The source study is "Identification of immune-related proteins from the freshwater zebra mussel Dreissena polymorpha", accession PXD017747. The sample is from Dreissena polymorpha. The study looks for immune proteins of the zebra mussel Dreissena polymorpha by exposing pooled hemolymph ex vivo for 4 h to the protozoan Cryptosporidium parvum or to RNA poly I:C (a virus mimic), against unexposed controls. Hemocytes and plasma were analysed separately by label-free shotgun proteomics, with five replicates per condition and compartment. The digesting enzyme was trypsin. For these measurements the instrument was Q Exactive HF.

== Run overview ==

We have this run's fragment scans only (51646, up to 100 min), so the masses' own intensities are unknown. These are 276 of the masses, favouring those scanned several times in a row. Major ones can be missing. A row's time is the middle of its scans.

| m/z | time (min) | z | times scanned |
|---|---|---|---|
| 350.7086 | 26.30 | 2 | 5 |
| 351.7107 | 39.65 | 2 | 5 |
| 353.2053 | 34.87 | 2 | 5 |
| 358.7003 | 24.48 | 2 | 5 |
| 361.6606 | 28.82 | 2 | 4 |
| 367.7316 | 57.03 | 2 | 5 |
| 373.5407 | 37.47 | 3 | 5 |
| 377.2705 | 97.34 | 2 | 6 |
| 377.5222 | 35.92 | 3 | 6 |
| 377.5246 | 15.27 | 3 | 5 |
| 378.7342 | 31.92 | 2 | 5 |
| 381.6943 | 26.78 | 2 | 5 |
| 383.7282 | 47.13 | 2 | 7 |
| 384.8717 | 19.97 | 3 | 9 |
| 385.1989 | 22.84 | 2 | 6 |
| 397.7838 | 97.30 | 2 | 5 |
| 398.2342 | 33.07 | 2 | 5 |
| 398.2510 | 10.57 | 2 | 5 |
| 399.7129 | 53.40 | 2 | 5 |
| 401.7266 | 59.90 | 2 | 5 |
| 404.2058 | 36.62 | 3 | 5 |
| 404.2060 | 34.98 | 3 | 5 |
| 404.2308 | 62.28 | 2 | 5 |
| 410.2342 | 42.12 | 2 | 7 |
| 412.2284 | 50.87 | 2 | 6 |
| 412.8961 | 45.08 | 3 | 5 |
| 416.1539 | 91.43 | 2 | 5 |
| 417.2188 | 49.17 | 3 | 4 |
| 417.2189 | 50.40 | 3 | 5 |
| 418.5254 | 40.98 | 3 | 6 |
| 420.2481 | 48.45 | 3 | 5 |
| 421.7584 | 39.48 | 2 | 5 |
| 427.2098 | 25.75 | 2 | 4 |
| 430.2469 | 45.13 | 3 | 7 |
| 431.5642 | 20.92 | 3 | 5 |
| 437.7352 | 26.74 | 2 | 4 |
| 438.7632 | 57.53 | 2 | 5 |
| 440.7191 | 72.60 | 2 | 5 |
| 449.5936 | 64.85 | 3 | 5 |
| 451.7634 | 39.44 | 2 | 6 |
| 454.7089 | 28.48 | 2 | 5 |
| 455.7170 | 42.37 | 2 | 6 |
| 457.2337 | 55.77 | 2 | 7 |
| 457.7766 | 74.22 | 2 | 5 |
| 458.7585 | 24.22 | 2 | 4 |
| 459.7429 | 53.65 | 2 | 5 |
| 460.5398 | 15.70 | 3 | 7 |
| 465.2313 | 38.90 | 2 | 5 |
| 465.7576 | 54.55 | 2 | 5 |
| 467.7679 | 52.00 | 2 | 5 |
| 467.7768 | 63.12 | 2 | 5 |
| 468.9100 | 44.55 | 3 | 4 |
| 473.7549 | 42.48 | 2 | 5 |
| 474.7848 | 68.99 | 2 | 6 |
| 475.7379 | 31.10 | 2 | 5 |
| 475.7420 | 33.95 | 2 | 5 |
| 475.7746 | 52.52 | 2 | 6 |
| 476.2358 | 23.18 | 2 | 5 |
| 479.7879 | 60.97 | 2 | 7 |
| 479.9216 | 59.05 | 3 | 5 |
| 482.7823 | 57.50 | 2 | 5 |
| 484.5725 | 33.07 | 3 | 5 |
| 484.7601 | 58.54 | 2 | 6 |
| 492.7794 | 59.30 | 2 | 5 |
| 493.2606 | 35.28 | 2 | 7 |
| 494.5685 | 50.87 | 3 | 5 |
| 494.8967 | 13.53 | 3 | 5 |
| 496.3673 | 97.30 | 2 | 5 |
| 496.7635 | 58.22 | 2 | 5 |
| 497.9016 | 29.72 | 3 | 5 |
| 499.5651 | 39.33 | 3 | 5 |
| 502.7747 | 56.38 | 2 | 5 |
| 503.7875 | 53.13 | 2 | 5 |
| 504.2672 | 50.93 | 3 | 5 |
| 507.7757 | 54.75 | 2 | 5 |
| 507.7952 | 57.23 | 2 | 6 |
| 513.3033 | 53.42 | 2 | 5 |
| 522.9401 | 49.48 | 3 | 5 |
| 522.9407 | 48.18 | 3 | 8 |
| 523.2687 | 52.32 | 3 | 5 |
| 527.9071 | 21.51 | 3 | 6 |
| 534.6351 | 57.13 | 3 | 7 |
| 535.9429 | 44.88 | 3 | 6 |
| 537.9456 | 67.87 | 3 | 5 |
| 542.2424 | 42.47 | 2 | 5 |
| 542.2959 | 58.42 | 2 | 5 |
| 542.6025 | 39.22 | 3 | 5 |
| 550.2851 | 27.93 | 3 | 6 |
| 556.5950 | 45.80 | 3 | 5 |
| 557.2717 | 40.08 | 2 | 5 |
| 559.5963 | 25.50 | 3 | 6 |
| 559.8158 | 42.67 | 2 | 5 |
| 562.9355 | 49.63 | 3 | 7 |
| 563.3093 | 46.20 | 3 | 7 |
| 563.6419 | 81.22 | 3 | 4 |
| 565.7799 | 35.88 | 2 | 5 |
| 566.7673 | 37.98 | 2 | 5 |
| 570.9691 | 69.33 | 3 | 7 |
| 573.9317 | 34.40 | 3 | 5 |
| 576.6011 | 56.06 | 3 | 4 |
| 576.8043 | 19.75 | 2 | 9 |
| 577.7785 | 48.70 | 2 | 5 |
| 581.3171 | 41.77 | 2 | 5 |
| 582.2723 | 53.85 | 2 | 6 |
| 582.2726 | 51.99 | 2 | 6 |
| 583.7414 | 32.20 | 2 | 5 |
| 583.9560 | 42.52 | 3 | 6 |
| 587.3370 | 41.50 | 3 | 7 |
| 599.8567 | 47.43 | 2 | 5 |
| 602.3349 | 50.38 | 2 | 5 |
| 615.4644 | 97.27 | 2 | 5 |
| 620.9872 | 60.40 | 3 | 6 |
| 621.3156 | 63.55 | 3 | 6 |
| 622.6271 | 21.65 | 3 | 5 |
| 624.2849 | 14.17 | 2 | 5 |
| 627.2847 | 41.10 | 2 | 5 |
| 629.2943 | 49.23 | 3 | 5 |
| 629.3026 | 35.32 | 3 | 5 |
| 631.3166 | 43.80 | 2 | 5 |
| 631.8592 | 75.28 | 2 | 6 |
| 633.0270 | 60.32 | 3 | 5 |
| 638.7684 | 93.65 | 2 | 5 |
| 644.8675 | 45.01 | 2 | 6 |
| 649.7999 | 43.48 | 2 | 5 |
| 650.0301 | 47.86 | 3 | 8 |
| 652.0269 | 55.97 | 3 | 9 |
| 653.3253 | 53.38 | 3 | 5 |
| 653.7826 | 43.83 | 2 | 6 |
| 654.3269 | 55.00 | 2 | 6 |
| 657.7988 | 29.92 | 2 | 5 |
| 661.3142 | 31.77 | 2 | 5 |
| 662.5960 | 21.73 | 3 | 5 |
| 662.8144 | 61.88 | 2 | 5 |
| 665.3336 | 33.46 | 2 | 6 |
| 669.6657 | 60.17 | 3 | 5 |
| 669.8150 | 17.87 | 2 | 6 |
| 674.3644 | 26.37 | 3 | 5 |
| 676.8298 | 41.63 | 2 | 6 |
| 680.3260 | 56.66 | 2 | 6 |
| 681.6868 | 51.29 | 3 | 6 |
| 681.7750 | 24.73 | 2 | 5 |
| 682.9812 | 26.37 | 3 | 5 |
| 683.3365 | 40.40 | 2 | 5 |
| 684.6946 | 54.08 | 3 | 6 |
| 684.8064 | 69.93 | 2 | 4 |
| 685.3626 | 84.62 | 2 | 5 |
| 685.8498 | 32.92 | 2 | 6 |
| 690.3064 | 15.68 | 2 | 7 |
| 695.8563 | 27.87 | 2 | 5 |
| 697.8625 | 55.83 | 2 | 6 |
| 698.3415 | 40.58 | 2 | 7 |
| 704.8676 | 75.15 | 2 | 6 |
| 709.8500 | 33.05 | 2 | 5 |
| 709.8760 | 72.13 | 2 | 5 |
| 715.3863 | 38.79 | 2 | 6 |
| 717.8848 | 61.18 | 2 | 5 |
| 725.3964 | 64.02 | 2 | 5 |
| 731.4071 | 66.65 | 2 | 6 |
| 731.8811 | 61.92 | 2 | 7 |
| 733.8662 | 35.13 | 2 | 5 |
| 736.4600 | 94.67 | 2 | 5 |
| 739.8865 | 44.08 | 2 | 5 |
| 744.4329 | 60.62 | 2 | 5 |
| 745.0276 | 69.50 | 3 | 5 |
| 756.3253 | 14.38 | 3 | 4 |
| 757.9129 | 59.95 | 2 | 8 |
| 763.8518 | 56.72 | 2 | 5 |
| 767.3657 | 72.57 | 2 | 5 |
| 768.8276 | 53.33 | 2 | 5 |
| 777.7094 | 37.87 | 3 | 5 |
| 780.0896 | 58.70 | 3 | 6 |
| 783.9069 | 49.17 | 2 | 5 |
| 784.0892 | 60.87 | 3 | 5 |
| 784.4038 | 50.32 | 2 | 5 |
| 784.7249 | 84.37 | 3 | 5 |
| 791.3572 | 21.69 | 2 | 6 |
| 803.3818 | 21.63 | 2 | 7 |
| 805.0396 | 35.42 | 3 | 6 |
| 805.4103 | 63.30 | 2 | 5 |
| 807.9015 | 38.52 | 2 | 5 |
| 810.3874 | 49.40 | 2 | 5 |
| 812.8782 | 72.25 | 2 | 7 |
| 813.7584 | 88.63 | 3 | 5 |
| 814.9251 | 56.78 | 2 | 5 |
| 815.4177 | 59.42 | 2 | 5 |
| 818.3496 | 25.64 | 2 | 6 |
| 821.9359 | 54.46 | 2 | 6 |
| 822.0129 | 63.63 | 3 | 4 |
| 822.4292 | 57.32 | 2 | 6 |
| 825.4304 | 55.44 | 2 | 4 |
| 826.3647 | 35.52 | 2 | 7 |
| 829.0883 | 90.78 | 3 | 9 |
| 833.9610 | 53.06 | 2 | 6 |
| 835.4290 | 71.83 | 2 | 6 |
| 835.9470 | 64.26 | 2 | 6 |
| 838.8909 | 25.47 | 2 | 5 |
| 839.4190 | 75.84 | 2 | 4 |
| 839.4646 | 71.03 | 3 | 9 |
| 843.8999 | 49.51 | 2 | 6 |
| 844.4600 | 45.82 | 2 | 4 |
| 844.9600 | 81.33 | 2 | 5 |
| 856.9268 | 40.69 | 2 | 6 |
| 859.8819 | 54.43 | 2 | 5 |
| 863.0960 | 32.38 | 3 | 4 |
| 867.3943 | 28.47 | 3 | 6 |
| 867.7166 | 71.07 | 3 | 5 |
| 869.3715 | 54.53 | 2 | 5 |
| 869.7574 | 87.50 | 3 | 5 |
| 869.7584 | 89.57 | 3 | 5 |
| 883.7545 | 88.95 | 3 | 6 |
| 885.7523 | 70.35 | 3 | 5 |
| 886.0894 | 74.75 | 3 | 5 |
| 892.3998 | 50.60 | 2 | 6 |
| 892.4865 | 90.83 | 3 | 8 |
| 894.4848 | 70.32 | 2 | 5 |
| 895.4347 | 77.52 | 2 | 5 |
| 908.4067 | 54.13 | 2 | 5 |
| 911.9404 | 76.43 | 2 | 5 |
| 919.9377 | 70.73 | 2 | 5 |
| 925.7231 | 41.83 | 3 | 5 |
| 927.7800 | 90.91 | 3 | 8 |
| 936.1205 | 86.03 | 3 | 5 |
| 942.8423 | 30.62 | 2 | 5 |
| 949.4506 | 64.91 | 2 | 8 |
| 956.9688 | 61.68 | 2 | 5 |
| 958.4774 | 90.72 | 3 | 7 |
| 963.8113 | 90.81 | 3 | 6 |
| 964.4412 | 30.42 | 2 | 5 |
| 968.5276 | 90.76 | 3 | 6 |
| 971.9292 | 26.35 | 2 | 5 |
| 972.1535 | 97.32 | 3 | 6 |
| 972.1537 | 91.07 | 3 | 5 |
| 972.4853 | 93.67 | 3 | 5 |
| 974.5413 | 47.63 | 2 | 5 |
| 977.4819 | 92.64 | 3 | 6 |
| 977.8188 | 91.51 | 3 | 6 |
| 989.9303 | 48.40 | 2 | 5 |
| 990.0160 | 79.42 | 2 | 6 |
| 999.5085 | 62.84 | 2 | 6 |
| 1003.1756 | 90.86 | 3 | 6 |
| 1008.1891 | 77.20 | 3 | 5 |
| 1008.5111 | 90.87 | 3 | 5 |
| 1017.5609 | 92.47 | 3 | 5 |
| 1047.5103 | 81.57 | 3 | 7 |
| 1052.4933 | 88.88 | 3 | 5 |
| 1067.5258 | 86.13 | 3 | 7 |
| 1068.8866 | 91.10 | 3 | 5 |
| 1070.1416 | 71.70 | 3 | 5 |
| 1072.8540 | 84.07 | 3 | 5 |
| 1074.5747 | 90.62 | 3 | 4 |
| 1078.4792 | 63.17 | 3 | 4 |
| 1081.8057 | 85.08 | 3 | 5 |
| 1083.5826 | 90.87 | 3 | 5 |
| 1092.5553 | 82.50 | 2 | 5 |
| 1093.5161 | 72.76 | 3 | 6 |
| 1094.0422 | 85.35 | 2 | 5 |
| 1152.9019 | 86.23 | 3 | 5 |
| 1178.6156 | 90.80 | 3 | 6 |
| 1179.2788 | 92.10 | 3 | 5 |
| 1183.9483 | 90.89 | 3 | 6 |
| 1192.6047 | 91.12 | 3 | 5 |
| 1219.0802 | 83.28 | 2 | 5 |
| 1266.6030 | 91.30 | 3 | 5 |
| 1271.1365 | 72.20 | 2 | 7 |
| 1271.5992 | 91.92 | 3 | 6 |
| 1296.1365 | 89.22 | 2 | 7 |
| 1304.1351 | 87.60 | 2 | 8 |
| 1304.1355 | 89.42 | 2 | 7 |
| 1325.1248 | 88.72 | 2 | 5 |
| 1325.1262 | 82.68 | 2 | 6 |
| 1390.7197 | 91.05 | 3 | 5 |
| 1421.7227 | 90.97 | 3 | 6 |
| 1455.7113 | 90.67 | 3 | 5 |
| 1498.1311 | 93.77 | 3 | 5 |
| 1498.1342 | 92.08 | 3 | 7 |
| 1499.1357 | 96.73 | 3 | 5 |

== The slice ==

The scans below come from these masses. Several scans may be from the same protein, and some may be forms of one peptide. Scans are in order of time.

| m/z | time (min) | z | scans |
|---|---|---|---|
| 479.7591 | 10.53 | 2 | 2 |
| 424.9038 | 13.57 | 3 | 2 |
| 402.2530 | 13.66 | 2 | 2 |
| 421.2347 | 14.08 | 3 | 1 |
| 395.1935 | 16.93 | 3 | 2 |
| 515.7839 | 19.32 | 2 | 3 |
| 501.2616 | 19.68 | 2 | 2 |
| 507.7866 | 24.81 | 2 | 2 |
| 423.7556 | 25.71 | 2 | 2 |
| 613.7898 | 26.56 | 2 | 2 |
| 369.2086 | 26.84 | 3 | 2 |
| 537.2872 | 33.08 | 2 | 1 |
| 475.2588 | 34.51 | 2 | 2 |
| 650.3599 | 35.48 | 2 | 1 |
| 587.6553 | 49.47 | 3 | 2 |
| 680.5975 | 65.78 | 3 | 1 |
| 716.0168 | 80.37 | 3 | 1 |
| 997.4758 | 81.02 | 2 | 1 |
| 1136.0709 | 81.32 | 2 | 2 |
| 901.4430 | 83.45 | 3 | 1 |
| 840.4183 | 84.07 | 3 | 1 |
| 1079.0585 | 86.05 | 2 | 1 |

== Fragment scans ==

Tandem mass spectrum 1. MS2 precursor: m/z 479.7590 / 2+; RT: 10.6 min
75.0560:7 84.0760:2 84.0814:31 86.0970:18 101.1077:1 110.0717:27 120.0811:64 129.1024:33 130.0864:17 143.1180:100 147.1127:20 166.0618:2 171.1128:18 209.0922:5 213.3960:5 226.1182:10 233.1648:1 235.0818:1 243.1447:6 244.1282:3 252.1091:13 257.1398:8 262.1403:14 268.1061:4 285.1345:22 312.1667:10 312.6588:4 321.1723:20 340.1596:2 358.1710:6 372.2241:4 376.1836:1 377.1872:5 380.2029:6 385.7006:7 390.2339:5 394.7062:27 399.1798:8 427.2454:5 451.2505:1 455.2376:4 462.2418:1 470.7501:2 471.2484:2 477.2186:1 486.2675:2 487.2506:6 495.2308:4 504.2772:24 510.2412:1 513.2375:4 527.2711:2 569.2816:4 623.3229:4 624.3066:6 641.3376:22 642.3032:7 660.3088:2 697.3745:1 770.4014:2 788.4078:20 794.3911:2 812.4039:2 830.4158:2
Peaks accounted for: 147.1127 y1 +K | 262.1403 y2 +D | 390.2339 y3 +K | 504.2772 y4 +N | 641.3376 y5 +H | 321.1723 y5 2+ | 788.4078 y6 +F | 394.7062 y6 2+ | 451.2505 y7 2+ +I | 171.1128 b2 +GI | 455.2376 b4 +FH | 569.2816 b5 +N | 697.3745 b6 +K | 812.4039 b7 +D | 129.1024 y1-H2O | 130.0864 y1-NH3 | 244.1282 y2-H2O | 372.2241 y3-H2O | 486.2675 y4-H2O | 487.2506 y4-NH3 | 623.3229 y5-H2O | 624.3066 y5-NH3 | 312.1667 y5-H2O 2+ | 312.6588 y5-NH3 2+ | 770.4014 y6-H2O | 385.7006 y6-H2O 2+ | 794.3911 b7-H2O | 143.1180 a2 | 427.2454 a4 | 470.7501 precursor-H2O 2+ | 471.2484 precursor-NH3 2+ | 243.1447 internal NK | 252.1091 internal HN | 257.1398 internal FH-CO | 285.1345 internal FH | 358.1710 internal NKD | 380.2029 internal HNK | 399.1798 internal FHN | 495.2308 internal HNKD | 527.2711 internal FHNK | 84.0814 imm K-NH3 | 86.0970 imm L/I | 101.1077 imm K | 110.0717 imm H | 120.0811 imm F
Putative peptide: GIFHNKDK
Probability correct: 99%

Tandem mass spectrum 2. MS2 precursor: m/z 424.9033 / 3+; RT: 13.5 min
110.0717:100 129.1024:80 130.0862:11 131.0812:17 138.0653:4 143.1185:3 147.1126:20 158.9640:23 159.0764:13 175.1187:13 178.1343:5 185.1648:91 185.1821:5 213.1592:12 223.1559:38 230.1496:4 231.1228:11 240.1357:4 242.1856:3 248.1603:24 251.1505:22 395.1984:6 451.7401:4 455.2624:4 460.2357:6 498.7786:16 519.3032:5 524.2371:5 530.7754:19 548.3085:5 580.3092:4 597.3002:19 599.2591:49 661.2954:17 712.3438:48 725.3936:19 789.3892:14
Peaks accounted for: 147.1126 y1 +K | 248.1603 y2 +T | 524.2371 y4 +M[Oxidation]E | 661.2954 y5 +H | 789.3892 y6 +K | 395.1984 y6 2+ | 451.7401 y7 2+ +I | 530.7754 y9 2+ +SA | 580.3092 y10 2+ +V | 213.1592 b2 +LV | 129.1024 y1-H2O | 130.0862 y1-NH3 | 230.1496 y2-H2O | 460.2357 y4-CH4SO | 597.3002 y5-CH4SO | 725.3936 y6-CH4SO | 498.7786 y9-CH4SO 2+ | 548.3085 y10-CH4SO 2+ | 185.1648 a2 | 131.0812 internal SA-CO | 159.0764 internal SA | 242.1856 internal IK | 110.0717 imm H
Putative peptide: LVSAIKHM[Oxidation]ETK
Probability correct: 99%

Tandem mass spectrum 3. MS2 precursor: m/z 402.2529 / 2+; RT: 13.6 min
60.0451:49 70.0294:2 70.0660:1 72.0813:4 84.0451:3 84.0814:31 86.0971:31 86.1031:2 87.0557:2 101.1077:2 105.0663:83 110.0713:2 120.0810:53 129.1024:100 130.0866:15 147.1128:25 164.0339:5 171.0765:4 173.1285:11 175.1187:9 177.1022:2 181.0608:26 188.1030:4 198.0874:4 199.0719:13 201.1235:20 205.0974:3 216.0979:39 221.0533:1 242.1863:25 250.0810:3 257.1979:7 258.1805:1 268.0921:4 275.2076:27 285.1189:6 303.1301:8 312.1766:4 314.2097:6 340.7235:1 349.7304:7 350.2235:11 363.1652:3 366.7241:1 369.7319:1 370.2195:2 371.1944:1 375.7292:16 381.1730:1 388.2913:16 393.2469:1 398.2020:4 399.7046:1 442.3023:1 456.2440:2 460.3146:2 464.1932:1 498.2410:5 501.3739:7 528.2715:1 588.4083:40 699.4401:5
Peaks accounted for: 147.1128 y1 +K | 275.2076 y2 +K | 388.2913 y3 +L | 501.3739 y4 +L | 588.4083 y5 +S | 216.0979 b2 +SQ | 303.1301 b3 +S | 129.1024 y1-H2O | 130.0866 y1-NH3 | 257.1979 y2-H2O | 258.1805 y2-NH3 | 699.4401 y6-NH3 | 349.7304 y6-H2O 2+ | 350.2235 y6-NH3 2+ | 198.0874 b2-H2O | 199.0719 b2-NH3 | 285.1189 b3-H2O | 398.2020 b4-H2O | 60.0451 a1 | 188.1030 a2 | 393.2469 precursor-H2O 2+ | 173.1285 internal SL-CO | 201.1235 internal SL | 242.1863 internal LK | 314.2097 internal SLL | 442.3023 internal SLLK | 84.0451 imm Q-NH3 | 84.0814 imm K-NH3 | 86.0971 imm L/I | 101.1077 imm K
Putative peptide: SQSLLKK
Probability correct: 85%

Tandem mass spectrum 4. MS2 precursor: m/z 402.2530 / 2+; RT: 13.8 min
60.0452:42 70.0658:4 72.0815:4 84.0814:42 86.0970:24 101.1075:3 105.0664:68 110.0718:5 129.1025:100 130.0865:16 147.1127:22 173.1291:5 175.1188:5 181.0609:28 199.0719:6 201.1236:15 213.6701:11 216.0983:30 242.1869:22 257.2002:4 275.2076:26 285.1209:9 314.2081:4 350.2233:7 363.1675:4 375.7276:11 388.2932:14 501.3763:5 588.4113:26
The same precursor as scan 3 and at about the same time. Shared peaks include that scan's b2, y1, y2, y3, y4 and y5.
Peaks accounted for: 147.1127 y1 +K | 275.2076 y2 +K | 388.2932 y3 +L | 501.3763 y4 +L | 588.4113 y5 +S | 216.0983 b2 +SQ | 129.1025 y1-H2O | 130.0865 y1-NH3 | 350.2233 y6-NH3 2+ | 199.0719 b2-NH3 | 285.1209 b3-H2O | 60.0452 a1 | 173.1291 internal SL-CO | 201.1236 internal SL | 242.1869 internal LK | 314.2081 internal SLL | 84.0814 imm K-NH3 | 86.0970 imm L/I | 101.1075 imm K
Putative peptide: SQSLLKK
Probability correct: 90%

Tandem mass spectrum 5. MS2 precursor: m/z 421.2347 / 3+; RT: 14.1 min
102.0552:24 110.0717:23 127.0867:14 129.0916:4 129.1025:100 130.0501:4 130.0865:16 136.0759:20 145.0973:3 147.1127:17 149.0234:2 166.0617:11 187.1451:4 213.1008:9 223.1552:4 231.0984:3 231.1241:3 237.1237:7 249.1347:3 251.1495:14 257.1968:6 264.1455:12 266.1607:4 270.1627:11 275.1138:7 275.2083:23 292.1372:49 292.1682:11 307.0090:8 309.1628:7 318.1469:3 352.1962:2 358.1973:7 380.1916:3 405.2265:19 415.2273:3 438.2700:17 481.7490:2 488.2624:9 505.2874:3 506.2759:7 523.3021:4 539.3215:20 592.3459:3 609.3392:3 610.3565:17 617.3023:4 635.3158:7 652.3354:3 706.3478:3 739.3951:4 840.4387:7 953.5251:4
Peaks accounted for: 147.1127 y1 +K | 275.2083 y2 +K | 438.2700 y3 +Y | 539.3215 y4 +T | 270.1627 y4 2+ | 610.3565 y5 +A | 739.3951 y6 +E | 840.4387 y7 +T | 953.5251 y8 +L | 309.1628 b2 +K[Carbamyl]H | 523.3021 b4 +LT | 652.3354 b5 +E | 129.1025 y1-H2O | 130.0865 y1-NH3 | 257.1968 y2-H2O | 592.3459 y5-H2O | 292.1372 b2-NH3 | 405.2265 b3-NH3 | 505.2874 b4-H2O | 506.2759 b4-NH3 | 635.3158 b5-NH3 | 706.3478 b6-NH3 | 415.2273 precursor-H2O 3+ | 223.1552 internal HL-CO | 231.0984 internal TE | 251.1495 internal HL | 352.1962 internal HLT | 102.0552 imm E | 110.0717 imm H | 136.0759 imm Y
Putative peptide: K[Carbamyl]HLTEATYKK
Probability correct: 55%
Runners-up: [Carbamyl]-KHLTEATYKK 30%

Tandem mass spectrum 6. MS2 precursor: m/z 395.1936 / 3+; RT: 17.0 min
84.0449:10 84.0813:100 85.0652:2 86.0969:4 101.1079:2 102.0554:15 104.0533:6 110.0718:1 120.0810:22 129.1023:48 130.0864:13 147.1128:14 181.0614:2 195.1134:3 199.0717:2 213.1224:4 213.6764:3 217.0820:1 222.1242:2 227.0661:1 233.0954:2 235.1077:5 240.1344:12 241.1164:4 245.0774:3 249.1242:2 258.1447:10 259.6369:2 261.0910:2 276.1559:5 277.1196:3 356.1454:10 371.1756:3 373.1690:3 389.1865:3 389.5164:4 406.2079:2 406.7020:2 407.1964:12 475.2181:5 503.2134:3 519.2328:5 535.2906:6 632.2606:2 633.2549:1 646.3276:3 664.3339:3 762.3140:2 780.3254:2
Peaks accounted for: 147.1128 y1 +K | 276.1559 y2 +E | 407.1964 y3 +M | 535.2906 y4 +K | 664.3339 y5 +E | 406.2079 y6 2+ +F | 258.1447 b2 +KE | 373.1690 b3 +D | 519.2328 b8 2+ | 129.1023 y1-H2O | 130.0864 y1-NH3 | 389.1865 y3-H2O | 259.6369 y4-NH3 2+ | 646.3276 y5-H2O | 240.1344 b2-H2O | 241.1164 b2-NH3 | 356.1454 b3-NH3 | 503.2134 b4-NH3 | 632.2606 b5-NH3 | 101.1079 a1 | 389.5164 precursor-NH3 3+ | 84.0449 imm E-H2O | 84.0813 imm K-NH3 | 102.0554 imm E | 104.0533 imm M | 120.0810 imm F
Putative peptide: KEDFEKMEK
Probability correct: 99%

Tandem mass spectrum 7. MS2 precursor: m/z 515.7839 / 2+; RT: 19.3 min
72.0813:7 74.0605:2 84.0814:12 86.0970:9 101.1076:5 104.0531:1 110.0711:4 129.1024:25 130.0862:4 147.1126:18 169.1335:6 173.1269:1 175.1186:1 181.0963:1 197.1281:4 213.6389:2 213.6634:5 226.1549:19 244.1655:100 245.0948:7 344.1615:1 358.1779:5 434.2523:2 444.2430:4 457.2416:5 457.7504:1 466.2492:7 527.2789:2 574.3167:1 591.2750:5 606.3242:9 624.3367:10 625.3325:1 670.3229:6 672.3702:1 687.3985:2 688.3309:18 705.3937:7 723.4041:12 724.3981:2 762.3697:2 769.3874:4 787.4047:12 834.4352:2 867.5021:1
Peaks accounted for: 147.1126 y1 +K | 244.1655 y2 +P | 574.3167 y5 +SKD | 687.3985 y6 +L | 834.4352 y7 +M[Oxidation] | 466.2492 y8 2+ +P | 197.1281 b2 +VP | 344.1615 b3 +M[Oxidation] | 457.2416 b4 +L | 672.3702 b6 +SK | 787.4047 b7 +D | 129.1024 y1-H2O | 130.0862 y1-NH3 | 226.1549 y2-H2O | 723.4041 b7-CH4SO | 769.3874 b7-H2O | 169.1335 a2 | 245.0948 internal PM[Oxidation] | 358.1779 internal PM[Oxidation]L | 444.2430 internal LSKD | 688.3309 internal PM[Oxidation]LSKD | 72.0813 imm V | 84.0814 imm K-NH3 | 86.0970 imm L/I | 101.1076 imm K | 104.0531 imm M
Putative peptide: VPM[Oxidation]LSKDPK
Probability correct: 99%

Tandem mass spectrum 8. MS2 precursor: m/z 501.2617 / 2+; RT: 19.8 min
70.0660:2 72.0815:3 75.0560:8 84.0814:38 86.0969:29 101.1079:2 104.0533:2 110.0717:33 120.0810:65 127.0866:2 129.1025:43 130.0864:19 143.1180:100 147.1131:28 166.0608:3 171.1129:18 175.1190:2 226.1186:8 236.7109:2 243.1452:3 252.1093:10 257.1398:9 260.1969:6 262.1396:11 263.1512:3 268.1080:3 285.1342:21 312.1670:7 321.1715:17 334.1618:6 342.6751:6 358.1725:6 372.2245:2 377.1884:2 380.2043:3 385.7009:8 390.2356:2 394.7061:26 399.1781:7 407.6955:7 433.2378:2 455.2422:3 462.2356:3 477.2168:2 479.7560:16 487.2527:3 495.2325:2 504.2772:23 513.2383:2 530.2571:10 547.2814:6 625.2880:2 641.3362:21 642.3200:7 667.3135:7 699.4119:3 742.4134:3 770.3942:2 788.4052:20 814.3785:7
Against scan 1, this peptide measures about 43.01 Da heavier. Shared peaks include scan 1's y1, y2, y3, y4, y5, y5 2+, y6 and y6 2+.
Peaks accounted for: 147.1131 y1 +K | 262.1396 y2 +D | 390.2356 y3 +K | 504.2772 y4 +N | 641.3362 y5 +H | 321.1715 y5 2+ | 788.4052 y6 +F | 394.7061 y6 2+ | 129.1025 y1-H2O | 130.0864 y1-NH3 | 372.2245 y3-H2O | 487.2527 y4-NH3 | 312.1670 y5-H2O 2+ | 770.3942 y6-H2O | 385.7009 y6-H2O 2+ | 243.1452 internal NK | 252.1093 internal HN | 257.1398 internal FH-CO | 285.1342 internal FH | 358.1725 internal NKD | 380.2043 internal HNK | 399.1781 internal FHN | 495.2325 internal HNKD | 84.0814 imm K-NH3 | 86.0969 imm L/I | 101.1079 imm K | 110.0717 imm H | 120.0810 imm F
Putative peptide: [Carbamyl]-GIFHNKDK
Probability correct: 80%

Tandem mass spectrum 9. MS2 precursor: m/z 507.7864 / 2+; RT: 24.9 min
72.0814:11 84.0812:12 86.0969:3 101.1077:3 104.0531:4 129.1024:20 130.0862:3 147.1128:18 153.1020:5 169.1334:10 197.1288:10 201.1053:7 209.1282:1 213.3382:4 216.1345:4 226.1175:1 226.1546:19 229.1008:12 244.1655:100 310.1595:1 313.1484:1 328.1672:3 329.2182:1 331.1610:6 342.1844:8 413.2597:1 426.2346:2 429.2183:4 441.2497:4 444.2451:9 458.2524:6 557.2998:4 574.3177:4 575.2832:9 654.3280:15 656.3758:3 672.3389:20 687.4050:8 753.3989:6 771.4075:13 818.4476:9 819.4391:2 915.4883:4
Against scan 7, this peptide measures about 16.00 Da lighter. Shared peaks include that scan's b2, y1, y2, y5 and y6. Shifted by that mass: that scan's b3 to 328.1672, b4 to 441.2497, b6 to 656.3758, b7 to 771.4075, y7 to 818.4476.
Peaks accounted for: 147.1128 y1 +K | 244.1655 y2 +P | 574.3177 y5 +SKD | 687.4050 y6 +L | 818.4476 y7 +M | 915.4883 y8 +P | 458.2524 y8 2+ | 197.1288 b2 +VP | 328.1672 b3 +M | 441.2497 b4 +L | 656.3758 b6 +SK | 771.4075 b7 +D | 129.1024 y1-H2O | 130.0862 y1-NH3 | 226.1546 y2-H2O | 557.2998 y5-NH3 | 310.1595 b3-H2O | 753.3989 b7-H2O | 169.1334 a2 | 413.2597 a4 | 201.1053 internal PM-CO | 216.1345 internal SK | 229.1008 internal PM | 313.1484 internal SKD-H2O | 329.2182 internal LSK | 331.1610 internal SKD | 342.1844 internal PML | 429.2183 internal PMLS | 444.2451 internal LSKD | 672.3389 internal PMLSKD | 72.0814 imm V | 84.0812 imm K-NH3 | 86.0969 imm L/I | 101.1077 imm K | 104.0531 imm M
Putative peptide: VPMLSKDPK
Probability correct: 99%

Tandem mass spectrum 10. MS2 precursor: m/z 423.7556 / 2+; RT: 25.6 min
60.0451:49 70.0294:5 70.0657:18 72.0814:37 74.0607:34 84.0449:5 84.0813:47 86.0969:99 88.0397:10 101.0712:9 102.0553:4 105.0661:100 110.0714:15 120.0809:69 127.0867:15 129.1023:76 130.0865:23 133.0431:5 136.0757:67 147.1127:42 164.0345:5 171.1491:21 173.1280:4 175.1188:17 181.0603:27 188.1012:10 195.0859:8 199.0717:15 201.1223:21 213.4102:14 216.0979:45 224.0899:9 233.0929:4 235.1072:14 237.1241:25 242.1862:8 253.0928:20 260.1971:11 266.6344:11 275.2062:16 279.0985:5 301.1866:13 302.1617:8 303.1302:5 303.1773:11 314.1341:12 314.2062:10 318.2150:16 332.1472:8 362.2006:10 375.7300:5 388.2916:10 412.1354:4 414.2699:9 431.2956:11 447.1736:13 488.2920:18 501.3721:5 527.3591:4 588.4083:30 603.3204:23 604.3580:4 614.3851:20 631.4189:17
Compared with scan 4, this peptide measures about 43.01 Da heavier. Recurring here: that scan's b2 and y1. Shifted by that mass: that scan's y2 to 318.2150, y3 to 431.2956, y5 to 631.4189.
Peaks accounted for: 147.1127 y1 +K | 318.2150 y2 +K[Carbamyl] | 431.2956 y3 +L | 631.4189 y5 +SL | 216.0979 b2 +SQ | 303.1302 b3 +S | 129.1023 y1-H2O | 130.0865 y1-NH3 | 301.1866 y2-NH3 | 414.2699 y3-NH3 | 527.3591 y4-NH3 | 614.3851 y5-NH3 | 199.0717 b2-NH3 | 60.0451 a1 | 188.1012 a2 | 314.2062 internal SLL | 84.0449 imm Q-NH3 | 84.0813 imm K-NH3 | 86.0969 imm L/I | 101.0712 imm Q
Putative peptide: SQSLLK[Carbamyl]K
Probability correct: 90%

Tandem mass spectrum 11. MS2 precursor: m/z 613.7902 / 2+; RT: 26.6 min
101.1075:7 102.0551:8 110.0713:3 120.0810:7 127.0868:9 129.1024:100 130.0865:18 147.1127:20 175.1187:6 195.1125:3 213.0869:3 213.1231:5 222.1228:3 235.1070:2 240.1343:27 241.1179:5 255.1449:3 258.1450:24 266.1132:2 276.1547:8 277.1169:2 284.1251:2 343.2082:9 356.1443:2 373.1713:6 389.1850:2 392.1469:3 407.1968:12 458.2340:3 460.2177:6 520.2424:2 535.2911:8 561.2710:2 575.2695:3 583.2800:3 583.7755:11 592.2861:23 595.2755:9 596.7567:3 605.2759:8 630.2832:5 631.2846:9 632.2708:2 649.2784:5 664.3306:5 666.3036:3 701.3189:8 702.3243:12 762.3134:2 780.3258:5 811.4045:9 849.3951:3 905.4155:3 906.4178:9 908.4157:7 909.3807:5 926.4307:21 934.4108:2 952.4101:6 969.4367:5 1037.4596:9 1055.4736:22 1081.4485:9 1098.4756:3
Against scan 6, this peptide measures about 43.01 Da heavier. Shared peaks include that scan's y1, y2, y3, y4 and y5.
Peaks accounted for: 147.1127 y1 +K | 276.1547 y2 +E | 407.1968 y3 +M | 535.2911 y4 +K | 664.3306 y5 +E | 811.4045 y6 +F | 926.4307 y7 +D | 1055.4736 y8 +E | 129.1024 y1-H2O | 130.0865 y1-NH3 | 258.1450 y2-H2O | 389.1850 y3-H2O | 908.4157 y7-H2O | 1037.4596 y8-H2O | 284.1251 b2-NH3 | 605.2759 precursor-NH3 2+ | 392.1469 internal EDF | 520.2424 internal DFEK | 101.1075 imm K | 102.0551 imm E | 120.0810 imm F
Putative peptide: K[Carbamyl]EDFEKMEK
Probability correct: 75%
Runners-up: KEDFEK[Carbamyl]MEK 10%

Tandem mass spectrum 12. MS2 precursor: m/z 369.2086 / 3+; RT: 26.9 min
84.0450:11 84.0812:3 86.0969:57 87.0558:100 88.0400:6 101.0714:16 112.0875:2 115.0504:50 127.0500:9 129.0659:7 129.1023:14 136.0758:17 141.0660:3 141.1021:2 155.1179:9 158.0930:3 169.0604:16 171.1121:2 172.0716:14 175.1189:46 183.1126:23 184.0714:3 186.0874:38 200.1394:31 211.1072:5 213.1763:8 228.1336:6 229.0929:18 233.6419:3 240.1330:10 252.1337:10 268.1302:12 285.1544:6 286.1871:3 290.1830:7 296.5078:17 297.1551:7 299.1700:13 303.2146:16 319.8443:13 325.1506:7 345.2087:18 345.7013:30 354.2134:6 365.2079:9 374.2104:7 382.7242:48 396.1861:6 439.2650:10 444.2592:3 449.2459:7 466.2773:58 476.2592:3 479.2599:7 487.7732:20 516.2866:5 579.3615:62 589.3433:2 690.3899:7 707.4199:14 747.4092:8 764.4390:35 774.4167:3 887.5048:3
Peaks accounted for: 175.1189 y1 +R | 303.2146 y2 +K | 466.2773 y3 +Y | 233.6419 y3 2+ | 579.3615 y4 +I | 290.1830 y4 2+ | 707.4199 y5 +Q | 354.2134 y5 2+ | 764.4390 y6 +G | 382.7242 y6 2+ | 439.2650 y7 2+ +L | 115.0504 b2 +GG | 229.0929 b3 +N | 158.0930 y1-NH3 | 286.1871 y2-NH3 | 449.2459 y3-NH3 | 690.3899 y5-NH3 | 345.7013 y5-NH3 2+ | 747.4092 y6-NH3 | 374.2104 y6-NH3 2+ | 487.7732 y8-NH3 2+ | 516.2866 y9-NH3 2+ | 325.1506 b4-NH3 | 87.0558 a2 | 171.1121 internal LG | 172.0716 internal GN | 186.0874 internal GQ | 200.1394 internal NL-CO | 228.1336 internal NL | 285.1544 internal GNL | 299.1700 internal LGQ | 84.0450 imm Q-NH3 | 84.0812 imm K-NH3 | 86.0969 imm L/I | 101.0714 imm Q | 112.0875 imm R-NH3 | 136.0758 imm Y
Putative peptide: GGNLGQIYKR
Probability correct: 99%

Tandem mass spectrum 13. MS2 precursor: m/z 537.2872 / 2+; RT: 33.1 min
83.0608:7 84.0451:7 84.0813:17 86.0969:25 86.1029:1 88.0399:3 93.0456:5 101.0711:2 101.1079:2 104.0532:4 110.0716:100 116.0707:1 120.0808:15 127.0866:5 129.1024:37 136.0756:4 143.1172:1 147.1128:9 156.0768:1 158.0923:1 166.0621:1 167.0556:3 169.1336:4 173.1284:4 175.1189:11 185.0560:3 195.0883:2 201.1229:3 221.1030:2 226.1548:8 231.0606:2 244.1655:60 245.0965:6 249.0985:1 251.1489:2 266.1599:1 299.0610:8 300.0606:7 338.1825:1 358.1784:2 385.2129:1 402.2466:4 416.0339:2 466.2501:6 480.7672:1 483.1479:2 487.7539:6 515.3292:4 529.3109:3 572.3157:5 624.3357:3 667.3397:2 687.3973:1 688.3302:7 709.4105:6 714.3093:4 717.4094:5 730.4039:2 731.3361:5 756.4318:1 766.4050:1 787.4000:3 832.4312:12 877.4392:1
Against scan 7, this peptide measures about 43.01 Da heavier. The peaks in common include scan 7's y1 and y2. Moved by the same mass, divided by the ion's charge: scan 7's y6 to 730.4039, y7 to 877.4392, y8 2+ to 487.7539.
Peaks accounted for: 147.1128 y1 +K | 244.1655 y2 +P | 730.4039 y6 | 877.4392 y7 +M[Oxidation] | 487.7539 y8 2+ +P | 129.1024 y1-H2O | 226.1548 y2-H2O | 766.4050 b7-CH4SO | 169.1336 a2 | 358.1784 internal PM[Oxidation]L | 731.3361 internal PM[Oxidation]LSK[Carbamyl]D | 84.0813 imm K-NH3 | 86.0969 imm L/I | 88.0399 imm D | 101.1079 imm K | 104.0532 imm M
Putative peptide: VPM[Oxidation]LSK[Carbamyl]DPK
Probability correct: 80%
Runners-up: [Carbamyl]-VPM[Oxidation]LSKDPK 5%

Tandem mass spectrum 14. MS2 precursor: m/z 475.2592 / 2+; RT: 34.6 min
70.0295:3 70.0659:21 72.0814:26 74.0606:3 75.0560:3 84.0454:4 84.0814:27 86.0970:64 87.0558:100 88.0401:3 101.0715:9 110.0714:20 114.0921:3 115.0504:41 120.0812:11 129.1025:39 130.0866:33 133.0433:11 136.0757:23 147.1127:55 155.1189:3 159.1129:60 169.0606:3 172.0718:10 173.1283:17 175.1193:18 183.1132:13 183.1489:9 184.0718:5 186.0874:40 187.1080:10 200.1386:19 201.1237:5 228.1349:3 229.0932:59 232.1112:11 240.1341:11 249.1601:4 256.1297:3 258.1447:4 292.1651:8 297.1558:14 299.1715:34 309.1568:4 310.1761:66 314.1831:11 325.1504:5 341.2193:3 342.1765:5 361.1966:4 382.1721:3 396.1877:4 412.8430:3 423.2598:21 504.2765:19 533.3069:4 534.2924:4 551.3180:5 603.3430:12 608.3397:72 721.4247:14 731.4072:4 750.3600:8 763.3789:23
Compared with scan 12, the neutral mass is about 156.10 Da lighter. Recurring here: that scan's b2 and b3. Shifted by that mass: scan 12's y2 to 147.1127 (y1 here), y3 to 310.1761 (y2 here), y4 to 423.2598 (y3 here), y5 to 551.3180 (y4 here), y6 to 608.3397 (y5 here).
Peaks accounted for: 147.1127 y1 +K | 310.1761 y2 +Y | 423.2598 y3 +I | 551.3180 y4 +Q | 608.3397 y5 +G | 721.4247 y6 +L | 115.0504 b2 +GG | 229.0932 b3 +N | 342.1765 b4 +L | 129.1025 y1-H2O | 130.0866 y1-NH3 | 292.1651 y2-H2O | 533.3069 y4-H2O | 534.2924 y4-NH3 | 325.1504 b4-NH3 | 382.1721 b5-NH3 | 87.0558 a2 | 314.1831 a4 | 172.0718 internal GN | 186.0874 internal GQ | 200.1386 internal NL-CO | 228.1349 internal NL | 299.1715 internal LGQ | 84.0454 imm Q-NH3 | 84.0814 imm K-NH3 | 86.0970 imm L/I | 101.0715 imm Q | 136.0757 imm Y
Putative peptide: GGNLGQIYK
Probability correct: 99%

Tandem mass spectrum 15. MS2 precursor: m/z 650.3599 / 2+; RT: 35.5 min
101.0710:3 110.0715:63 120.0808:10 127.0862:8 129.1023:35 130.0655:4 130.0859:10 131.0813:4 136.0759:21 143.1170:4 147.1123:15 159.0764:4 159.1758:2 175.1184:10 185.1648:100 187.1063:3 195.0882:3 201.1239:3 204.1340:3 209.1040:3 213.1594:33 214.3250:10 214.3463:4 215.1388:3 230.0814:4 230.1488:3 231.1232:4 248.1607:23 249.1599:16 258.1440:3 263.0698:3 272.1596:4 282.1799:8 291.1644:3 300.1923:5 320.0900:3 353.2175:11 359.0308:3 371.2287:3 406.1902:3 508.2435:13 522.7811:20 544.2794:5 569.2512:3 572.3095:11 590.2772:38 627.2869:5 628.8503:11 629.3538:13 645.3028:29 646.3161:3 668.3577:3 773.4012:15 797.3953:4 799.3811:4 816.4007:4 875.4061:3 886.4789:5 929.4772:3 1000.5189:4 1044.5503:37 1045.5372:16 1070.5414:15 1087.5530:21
Relative to scan 2, this peptide measures about 27.02 Da heavier. Shared peaks include that scan's b2, y1 and y2. Shifted by that mass, divided by the ion's charge: scan 2's y6 to 816.4007, y9 2+ to 544.2794.
Peaks accounted for: 147.1123 y1 +K | 248.1607 y2 +T | 508.2435 y4 +ME | 645.3028 y5 +H | 816.4007 y6 +K[Carbamyl] | 929.4772 y7 +I | 1000.5189 y8 +A | 1087.5530 y9 +S | 544.2794 y9 2+ | 213.1594 b2 +LV | 300.1923 b3 +S | 371.2287 b4 +A | 129.1023 y1-H2O | 130.0859 y1-NH3 | 230.1488 y2-H2O | 627.2869 y5-H2O | 799.3811 y6-NH3 | 1070.5414 y9-NH3 | 282.1799 b3-H2O | 353.2175 b4-H2O | 185.1648 a2 | 131.0813 internal SA-CO | 159.0764 internal SA | 187.1063 internal VS | 258.1440 internal VSA | 272.1596 internal SAI | 569.2512 internal K[Carbamyl]HME | 110.0715 imm H
Putative peptide: LVSAIK[Carbamyl]HMETK
Probability correct: 90%

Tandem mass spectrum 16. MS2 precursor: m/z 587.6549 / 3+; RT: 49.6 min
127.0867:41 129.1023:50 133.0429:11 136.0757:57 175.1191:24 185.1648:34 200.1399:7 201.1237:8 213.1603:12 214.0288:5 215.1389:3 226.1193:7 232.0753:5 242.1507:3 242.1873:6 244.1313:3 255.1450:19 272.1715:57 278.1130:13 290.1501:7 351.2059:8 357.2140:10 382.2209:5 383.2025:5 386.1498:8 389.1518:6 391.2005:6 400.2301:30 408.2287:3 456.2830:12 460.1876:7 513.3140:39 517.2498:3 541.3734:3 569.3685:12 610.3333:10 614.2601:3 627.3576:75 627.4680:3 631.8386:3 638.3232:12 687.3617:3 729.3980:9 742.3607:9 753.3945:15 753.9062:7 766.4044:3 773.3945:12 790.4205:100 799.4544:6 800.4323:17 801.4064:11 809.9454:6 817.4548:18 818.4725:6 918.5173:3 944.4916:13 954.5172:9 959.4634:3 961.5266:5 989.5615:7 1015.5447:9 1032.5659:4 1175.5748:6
Peaks accounted for: 175.1191 y1 +R | 272.1715 y2 +P | 400.2301 y3 +Q | 513.3140 y4 +L | 627.3576 y5 +N | 790.4205 y6 +Y | 961.5266 y7 +K[Carbamyl] | 1032.5659 y8 +A | 213.1603 b2 +VL | 456.2830 b4 +KD | 569.3685 b5 +I | 729.3980 b6 +C[Carbamidomethyl] | 800.4323 b7 +A | 255.1450 y2-NH3 | 382.2209 y3-H2O | 383.2025 y3-NH3 | 610.3333 y5-NH3 | 773.3945 y6-NH3 | 944.4916 y7-NH3 | 1175.5748 y9-NH3 | 954.5172 b8-NH3 | 185.1648 a2 | 541.3734 a5 | 226.1193 internal QP | 232.0753 internal C[Carbamidomethyl]A | 242.1507 internal LQ | 242.1873 internal LK | 244.1313 internal KD | 278.1130 internal YN | 357.2140 internal LKD | 389.1518 internal DIC[Carbamidomethyl] | 391.2005 internal YNL | 460.1876 internal DIC[Carbamidomethyl]A | 133.0429 imm C(cam) | 136.0757 imm Y
Putative peptide: VLKDIC[Carbamidomethyl]AK[Carbamyl]YNLQPR
Probability correct: 90%

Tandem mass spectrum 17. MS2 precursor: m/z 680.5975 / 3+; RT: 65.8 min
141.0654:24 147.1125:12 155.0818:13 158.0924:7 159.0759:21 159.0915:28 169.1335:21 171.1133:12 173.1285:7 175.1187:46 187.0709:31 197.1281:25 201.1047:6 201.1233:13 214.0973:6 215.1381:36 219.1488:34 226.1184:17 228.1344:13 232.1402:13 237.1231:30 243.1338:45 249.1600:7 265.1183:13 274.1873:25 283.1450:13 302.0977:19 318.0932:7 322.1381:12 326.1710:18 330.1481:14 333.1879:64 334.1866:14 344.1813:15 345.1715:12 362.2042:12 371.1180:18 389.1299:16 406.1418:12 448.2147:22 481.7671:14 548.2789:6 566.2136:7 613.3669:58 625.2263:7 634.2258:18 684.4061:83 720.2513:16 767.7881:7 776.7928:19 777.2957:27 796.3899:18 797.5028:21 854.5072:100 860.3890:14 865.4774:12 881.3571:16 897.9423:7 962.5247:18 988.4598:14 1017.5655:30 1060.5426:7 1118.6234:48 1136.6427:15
Peaks accounted for: 175.1187 y1 +R | 232.1402 y2 +G | 333.1879 y3 +T | 448.2147 y4 +D | 881.3571 y7 +SC[Carbamidomethyl]W | 720.2513 y13 2+ | 776.7928 y14 2+ +L | 187.0709 b2 +AD | 302.0977 b3 +D | 389.1299 b4 +S | 158.0924 y1-NH3 | 777.2957 y6-NH3 | 767.7881 y14-H2O 2+ | 371.1180 b4-H2O | 159.0759 a2 | 318.0932 internal DDS | 159.0915 imm W
Putative peptide: ADDSVLGDAGGYSC[Carbamidomethyl]WDTGR and a potassium ion in place of a proton (+37.956 Da), position not fixed by the fragments
Probability correct: 90%

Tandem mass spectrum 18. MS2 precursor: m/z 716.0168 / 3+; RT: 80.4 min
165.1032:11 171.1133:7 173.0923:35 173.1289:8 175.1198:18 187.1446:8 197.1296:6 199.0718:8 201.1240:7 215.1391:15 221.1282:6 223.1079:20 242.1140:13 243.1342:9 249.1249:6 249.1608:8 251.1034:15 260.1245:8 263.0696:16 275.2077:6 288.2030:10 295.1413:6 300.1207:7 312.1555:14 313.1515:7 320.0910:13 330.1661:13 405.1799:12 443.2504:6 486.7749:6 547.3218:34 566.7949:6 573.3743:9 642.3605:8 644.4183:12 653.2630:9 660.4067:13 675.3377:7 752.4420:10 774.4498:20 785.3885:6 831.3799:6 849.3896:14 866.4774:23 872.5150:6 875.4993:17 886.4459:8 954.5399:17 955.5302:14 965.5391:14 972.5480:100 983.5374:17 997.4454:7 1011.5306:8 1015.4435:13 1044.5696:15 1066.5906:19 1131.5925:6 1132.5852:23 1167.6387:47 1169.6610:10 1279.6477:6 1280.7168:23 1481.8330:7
Peaks accounted for: 175.1198 y1 +R | 288.2030 y2 +L | 547.3218 y5 +GTT | 660.4067 y6 +L | 774.4498 y7 +N | 875.4993 y8 +T | 972.5480 y9 +P | 486.7749 y9 2+ | 1132.5852 y10 +C[Carbamidomethyl] | 566.7949 y10 2+ | 1279.6477 y11 +F | 263.0696 b2 +M[Oxidation]D | 320.0910 b3 +G | 653.2630 b6 +LGY | 954.5399 y9-H2O | 955.5302 y9-NH3 | 199.0718 b2-CH4SO | 849.3896 b8-H2O | 295.1413 internal PTN-H2O | 313.1515 internal PTN
Putative peptide: M[Oxidation]DGLGYLTFC[Carbamidomethyl]PTNLGTTLR
Probability correct: 99%
Likely co-fragmented peptide: TASYIESLITTVNGFSSVKK, charge 3, m/z 715.72; its peaks: 173.0923 b2 | 260.1245 b3 | 275.2077 y2 | 866.4774 y8 | 965.5391 y9 | 1066.5906 y10 | 1167.6387 y11

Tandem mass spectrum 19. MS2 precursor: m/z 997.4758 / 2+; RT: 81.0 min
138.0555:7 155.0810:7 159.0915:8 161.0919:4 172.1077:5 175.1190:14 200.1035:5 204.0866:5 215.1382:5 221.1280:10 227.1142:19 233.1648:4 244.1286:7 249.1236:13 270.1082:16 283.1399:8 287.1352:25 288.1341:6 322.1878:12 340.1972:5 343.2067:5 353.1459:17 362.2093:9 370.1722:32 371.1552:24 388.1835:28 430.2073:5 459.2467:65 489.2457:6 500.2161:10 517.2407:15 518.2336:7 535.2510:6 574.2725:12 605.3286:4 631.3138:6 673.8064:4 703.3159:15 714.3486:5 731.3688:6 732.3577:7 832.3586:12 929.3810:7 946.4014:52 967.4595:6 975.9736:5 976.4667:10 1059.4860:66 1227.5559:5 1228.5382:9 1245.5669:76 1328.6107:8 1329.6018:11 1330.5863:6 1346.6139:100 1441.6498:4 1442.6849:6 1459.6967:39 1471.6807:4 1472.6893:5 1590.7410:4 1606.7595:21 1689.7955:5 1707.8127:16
Peaks accounted for: 175.1190 y1 +R | 322.1878 y2 +F | 459.2467 y3 +H | 574.2725 y4 +D | 703.3159 y5 +E | 832.3586 y6 +E | 946.4014 y7 +N | 1059.4860 y8 +L | 1245.5669 y9 +W | 1346.6139 y10 +T | 673.8064 y10 2+ | 1459.6967 y11 +L | 1606.7595 y12 +F | 1707.8127 y13 +T | 287.1352 b2 +DK[Carbamyl] | 388.1835 b3 +T | 535.2510 b4 +F | 929.3810 y7-NH3 | 1227.5559 y9-H2O | 1228.5382 y9-NH3 | 1328.6107 y10-H2O | 1689.7955 y13-H2O | 270.1082 b2-NH3 | 370.1722 b3-H2O | 371.1552 b3-NH3 | 517.2407 b4-H2O | 631.3138 b5-NH3 | 731.3688 b6-H2O | 732.3577 b6-NH3 | 215.1382 internal LT | 221.1280 internal TF-CO | 249.1236 internal TF | 288.1341 internal TW | 362.2093 internal TFL | 159.0915 imm W
Putative peptide: DK[Carbamyl]TFLTWLNEEDHFR
Probability correct: 75%
Runners-up: [Carbamyl]-DKTFLTWLNEEDHFR 15%

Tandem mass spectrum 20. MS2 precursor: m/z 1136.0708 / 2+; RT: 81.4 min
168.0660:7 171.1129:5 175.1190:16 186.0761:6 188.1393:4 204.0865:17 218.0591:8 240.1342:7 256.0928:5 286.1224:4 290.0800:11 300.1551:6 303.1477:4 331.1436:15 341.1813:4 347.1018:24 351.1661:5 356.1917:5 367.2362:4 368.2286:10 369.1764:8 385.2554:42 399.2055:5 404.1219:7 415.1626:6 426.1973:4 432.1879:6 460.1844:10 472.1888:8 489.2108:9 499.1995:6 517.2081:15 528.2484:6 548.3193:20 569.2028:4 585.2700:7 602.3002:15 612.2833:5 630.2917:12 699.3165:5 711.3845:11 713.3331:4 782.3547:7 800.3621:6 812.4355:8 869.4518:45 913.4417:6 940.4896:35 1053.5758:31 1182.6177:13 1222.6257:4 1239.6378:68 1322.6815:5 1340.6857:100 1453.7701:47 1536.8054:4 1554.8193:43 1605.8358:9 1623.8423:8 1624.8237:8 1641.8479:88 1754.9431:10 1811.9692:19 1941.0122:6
Peaks accounted for: 175.1190 y1 +R | 385.2554 y3 +PL | 548.3193 y4 +Y | 711.3845 y5 +Y | 812.4355 y6 +T | 869.4518 y7 +G | 940.4896 y8 +A | 1053.5758 y9 +L | 1182.6177 y10 +E | 1239.6378 y11 +G | 1340.6857 y12 +T | 1453.7701 y13 +L | 1554.8193 y14 +T | 1641.8479 y15 +S | 1754.9431 y16 +L | 1811.9692 y17 +G | 1941.0122 y18 +E | 171.1129 b2 +LG | 331.1436 b3 +C[Carbamidomethyl] | 460.1844 b4 +E | 517.2081 b5 +G | 630.2917 b6 +L | 368.2286 y3-NH3 | 1322.6815 y12-H2O | 1536.8054 y14-H2O | 1623.8423 y15-H2O | 1624.8237 y15-NH3 | 499.1995 b5-H2O | 612.2833 b6-H2O | 699.3165 b7-H2O | 800.3621 b8-H2O | 913.4417 b9-H2O | 303.1477 a3 | 489.2108 a5 | 602.3002 a6 | 218.0591 internal GC[Carbamidomethyl] | 290.0800 internal C[Carbamidomethyl]E | 300.1551 internal EGL | 347.1018 internal GC[Carbamidomethyl]E | 404.1219 internal GC[Carbamidomethyl]EG
Putative peptide: LGC[Carbamidomethyl]EGLSTLTGELAGTYYPLR
Probability correct: 99%

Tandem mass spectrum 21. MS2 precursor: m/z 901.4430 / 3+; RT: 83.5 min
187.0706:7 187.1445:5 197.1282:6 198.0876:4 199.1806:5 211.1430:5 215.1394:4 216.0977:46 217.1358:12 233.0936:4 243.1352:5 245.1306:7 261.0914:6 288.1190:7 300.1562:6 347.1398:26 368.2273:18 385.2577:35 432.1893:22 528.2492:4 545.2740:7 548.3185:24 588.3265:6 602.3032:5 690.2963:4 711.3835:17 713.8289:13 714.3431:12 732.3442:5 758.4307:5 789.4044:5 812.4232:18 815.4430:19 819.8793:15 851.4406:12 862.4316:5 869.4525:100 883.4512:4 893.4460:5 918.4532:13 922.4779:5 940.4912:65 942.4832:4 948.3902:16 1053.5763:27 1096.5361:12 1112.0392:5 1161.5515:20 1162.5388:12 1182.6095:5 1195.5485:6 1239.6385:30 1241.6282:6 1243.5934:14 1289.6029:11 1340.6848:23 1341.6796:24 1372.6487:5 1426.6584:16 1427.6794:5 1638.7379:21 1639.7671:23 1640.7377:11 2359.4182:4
Relative to scan 20, the neutral mass is about 431.18 Da heavier. Recurring here: that scan's y5, y6, y7, y8, y9, y10, y11 and y12. Moved by the same mass: scan 20's b2 to 602.3032 (b5 here), b5 to 948.3902 (b8 here).
Peaks accounted for: 385.2577 y3 +PLR | 548.3185 y4 +Y | 711.3835 y5 +Y | 812.4232 y6 +T | 869.4525 y7 +G | 940.4912 y8 +A | 1053.5763 y9 +L | 1182.6095 y10 +E | 1239.6385 y11 +G | 1340.6848 y12 +T | 261.0914 b2 +ME | 432.1893 b3 +K[Carbamyl] | 545.2740 b4 +L | 602.3032 b5 +G | 948.3902 b8 +C[Carbamidomethyl]EG | 732.3442 b13 2+ | 368.2273 y3-NH3 | 851.4406 y7-H2O | 922.4779 y8-H2O | 528.2492 b4-NH3 | 233.0936 a2 | 187.0706 internal EG | 187.1445 internal TL-CO | 197.1282 internal TL-H2O | 211.1430 internal PL | 215.1394 internal TL | 243.1352 internal EL | 288.1190 internal TGE | 300.1562 internal EGL | 1341.6796 y12 M+1
Putative peptide: MEK[Carbamyl]LGC[Carbamidomethyl]EGLSTLTGELAGTYYPLR
Probability correct: 90%

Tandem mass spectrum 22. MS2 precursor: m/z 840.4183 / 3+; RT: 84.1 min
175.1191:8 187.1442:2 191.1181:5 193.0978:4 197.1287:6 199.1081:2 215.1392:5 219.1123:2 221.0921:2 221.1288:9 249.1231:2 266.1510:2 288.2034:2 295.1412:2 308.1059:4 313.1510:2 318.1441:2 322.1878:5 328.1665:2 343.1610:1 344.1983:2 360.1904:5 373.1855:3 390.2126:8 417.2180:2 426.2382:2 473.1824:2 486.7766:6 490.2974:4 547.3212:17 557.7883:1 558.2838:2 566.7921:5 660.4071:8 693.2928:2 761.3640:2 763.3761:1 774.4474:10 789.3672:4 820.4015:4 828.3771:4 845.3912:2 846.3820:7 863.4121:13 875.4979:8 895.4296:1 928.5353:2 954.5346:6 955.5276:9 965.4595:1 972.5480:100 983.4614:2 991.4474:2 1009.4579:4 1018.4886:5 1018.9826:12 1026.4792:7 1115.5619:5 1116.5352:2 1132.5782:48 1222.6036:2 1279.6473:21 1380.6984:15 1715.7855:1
Relative to scan 18, this peptide measures about 373.20 Da heavier. Recurring here: scan 18's y6, y7, y8, y9, y9 2+, y10, y10 2+ and y11. Shifted by that mass: that scan's b3 to 693.2928 (b6 here), b6 to 1026.4792 (b9 here).
Peaks accounted for: 175.1191 y1 +R | 288.2034 y2 +L | 490.2974 y4 +TT | 547.3212 y5 +G | 660.4071 y6 +L | 774.4474 y7 +N | 875.4979 y8 +T | 972.5480 y9 +P | 486.7766 y9 2+ | 1132.5782 y10 +C[Carbamidomethyl] | 566.7921 y10 2+ | 1279.6473 y11 +F | 1380.6984 y12 +T | 219.1123 b2 +FA | 390.2126 b3 +K[Carbamyl] | 693.2928 b6 +MDG | 863.4121 b8 +LG | 1026.4792 b9 +Y | 1116.5352 b20 2+ | 322.1878 y6-NH3 2+ | 954.5346 y9-H2O | 955.5276 y9-NH3 | 1115.5619 y10-NH3 | 557.7883 y10-H2O 2+ | 558.2838 y10-NH3 2+ | 820.4015 y14-NH3 2+ | 373.1855 b3-NH3 | 789.3672 b7-NH3 | 845.3912 b8-H2O | 846.3820 b8-NH3 | 1009.4579 b9-NH3 | 1222.6036 b11-H2O | 191.1181 a2 | 187.1442 internal LT-CO | 193.0978 internal GY-CO | 197.1287 internal LT-H2O | 199.1081 internal PT | 215.1392 internal LT | 221.0921 internal GY | 221.1288 internal TF-CO | 249.1231 internal TF | 295.1412 internal PTN-H2O | 308.1059 internal FC[Carbamidomethyl] | 313.1510 internal PTN | 343.1610 internal DGLG | 426.2382 internal PTNL | 473.1824 internal C[Carbamidomethyl]PTN
Putative peptide: FAK[Carbamyl]MDGLGYLTFC[Carbamidomethyl]PTNLGTTLR
Probability correct: 90%

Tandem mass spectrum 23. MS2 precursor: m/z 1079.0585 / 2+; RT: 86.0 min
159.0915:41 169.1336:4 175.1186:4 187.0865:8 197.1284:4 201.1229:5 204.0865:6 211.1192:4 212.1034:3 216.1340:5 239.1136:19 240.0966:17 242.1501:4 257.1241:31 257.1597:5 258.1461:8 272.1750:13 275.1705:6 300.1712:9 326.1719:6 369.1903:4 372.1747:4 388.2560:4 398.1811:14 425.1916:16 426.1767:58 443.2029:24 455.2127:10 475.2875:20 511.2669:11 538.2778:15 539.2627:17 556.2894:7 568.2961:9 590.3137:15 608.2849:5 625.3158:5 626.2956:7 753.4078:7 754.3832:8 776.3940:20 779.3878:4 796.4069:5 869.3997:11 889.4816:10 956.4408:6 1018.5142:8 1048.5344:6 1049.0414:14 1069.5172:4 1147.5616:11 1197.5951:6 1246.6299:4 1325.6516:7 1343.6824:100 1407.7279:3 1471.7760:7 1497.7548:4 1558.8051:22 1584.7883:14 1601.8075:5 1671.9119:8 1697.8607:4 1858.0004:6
Peaks accounted for: 275.1705 y2 +QK | 388.2560 y3 +L | 475.2875 y4 +S | 590.3137 y5 +D | 776.3940 y6 +W | 889.4816 y7 +L | 1018.5142 y8 +E | 1147.5616 y9 +E | 1246.6299 y10 +V | 1343.6824 y11 +P | 1601.8075 y13 +SK[Carbamyl] | 257.1241 b2 +QQ | 443.2029 b3 +W | 556.2894 b4 +I | 257.1597 y2-H2O | 258.1461 y2-NH3 | 1497.7548 y12-NH3 | 1584.7883 y13-NH3 | 1697.8607 y14-NH3 | 239.1136 b2-H2O | 240.0966 b2-NH3 | 425.1916 b3-H2O | 426.1767 b3-NH3 | 538.2778 b4-H2O | 539.2627 b4-NH3 | 626.2956 b5-NH3 | 796.4069 b6-H2O | 169.1336 internal PV-CO | 197.1284 internal PV | 201.1229 internal IS | 242.1501 internal LQ | 272.1750 internal WI-CO | 300.1712 internal WI | 326.1719 internal PVE | 372.1747 internal EEL | 455.2127 internal PVEE | 568.2961 internal PVEEL | 159.0915 imm W
Putative peptide: QQWISK[Carbamyl]PVEELWDSLQK
Probability correct: 90%

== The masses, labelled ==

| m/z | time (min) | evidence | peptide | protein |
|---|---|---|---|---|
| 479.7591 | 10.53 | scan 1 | GIFHNKDK | Arginine kinase (A0A9D4I1A3) |
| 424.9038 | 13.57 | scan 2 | LVSAIKHM[Oxidation]ETK | Arginine kinase (A0A9D4I1A3) |
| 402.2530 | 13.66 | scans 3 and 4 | SQSLLKK | Arginine kinase (A0A9D4I1A3) |
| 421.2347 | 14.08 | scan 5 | K[Carbamyl]HLTEATYKK (site uncertain) | Arginine kinase (A0A9D4I1A3) |
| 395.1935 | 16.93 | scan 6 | KEDFEKMEK | Arginine kinase (A0A9D4I1A3) |
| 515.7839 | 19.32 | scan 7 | VPM[Oxidation]LSKDPK | Arginine kinase (A0A9D4I1A3) |
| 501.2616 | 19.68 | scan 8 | [Carbamyl]-GIFHNKDK (uncertain) | Arginine kinase (A0A9D4I1A3), if the peptide is right |
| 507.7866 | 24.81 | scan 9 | VPMLSKDPK | Arginine kinase (A0A9D4I1A3) |
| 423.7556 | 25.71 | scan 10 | SQSLLK[Carbamyl]K | Arginine kinase (A0A9D4I1A3) |
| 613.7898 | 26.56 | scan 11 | K[Carbamyl]EDFEKMEK (site uncertain) | Arginine kinase (A0A9D4I1A3) |
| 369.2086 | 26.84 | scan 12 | GGNLGQIYKR | Arginine kinase (A0A9D4I1A3) |
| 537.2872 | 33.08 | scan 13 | VPM[Oxidation]LSK[Carbamyl]DPK (site uncertain) | Arginine kinase (A0A9D4I1A3) |
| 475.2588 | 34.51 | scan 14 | GGNLGQIYK | Arginine kinase (A0A9D4I1A3) |
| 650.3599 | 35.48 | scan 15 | LVSAIK[Carbamyl]HMETK | Arginine kinase (A0A9D4I1A3) |
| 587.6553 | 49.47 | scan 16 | VLKDIC[Carbamidomethyl]AK[Carbamyl]YNLQPR | Arginine kinase (A0A9D4I1A3) |
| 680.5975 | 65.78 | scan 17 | ADDSVLGDAGGYSC[Carbamidomethyl]WDTGR and a potassium ion in place of a proton (+37.956 Da), position not fixed by the fragments | Arginine kinase (A0A9D4I1A3) |
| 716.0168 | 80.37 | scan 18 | M[Oxidation]DGLGYLTFC[Carbamidomethyl]PTNLGTTLR | Arginine kinase (A0A9D4I1A3) |
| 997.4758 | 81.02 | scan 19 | DK[Carbamyl]TFLTWLNEEDHFR (site uncertain) | Arginine kinase (A0A9D4I1A3) |
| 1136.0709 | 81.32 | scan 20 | LGC[Carbamidomethyl]EGLSTLTGELAGTYYPLR | Arginine kinase (A0A9D4I1A3) |
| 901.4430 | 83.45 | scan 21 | MEK[Carbamyl]LGC[Carbamidomethyl]EGLSTLTGELAGTYYPLR | Arginine kinase (A0A9D4I1A3) |
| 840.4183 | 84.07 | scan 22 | FAK[Carbamyl]MDGLGYLTFC[Carbamidomethyl]PTNLGTTLR | Arginine kinase (A0A9D4I1A3) |
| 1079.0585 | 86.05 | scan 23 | QQWISK[Carbamyl]PVEELWDSLQK | Arginine kinase (A0A9D4I1A3) |

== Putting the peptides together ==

- Scans 1, 2, 3, 4, 5, 6, 7, 9, 10, 11, 12, 13, 14, 15, 16, 17, 18, 19, 20, 21, 22 and 23: 16 peptides of Arginine kinase (DPMN_045310, A0A9D4I1A3). These scans cover residues 51-67, 70-85, 195-224, 243-282, 289-309, 312-333 and 340-362 of its 765 residues. Scan 8 may belong here too.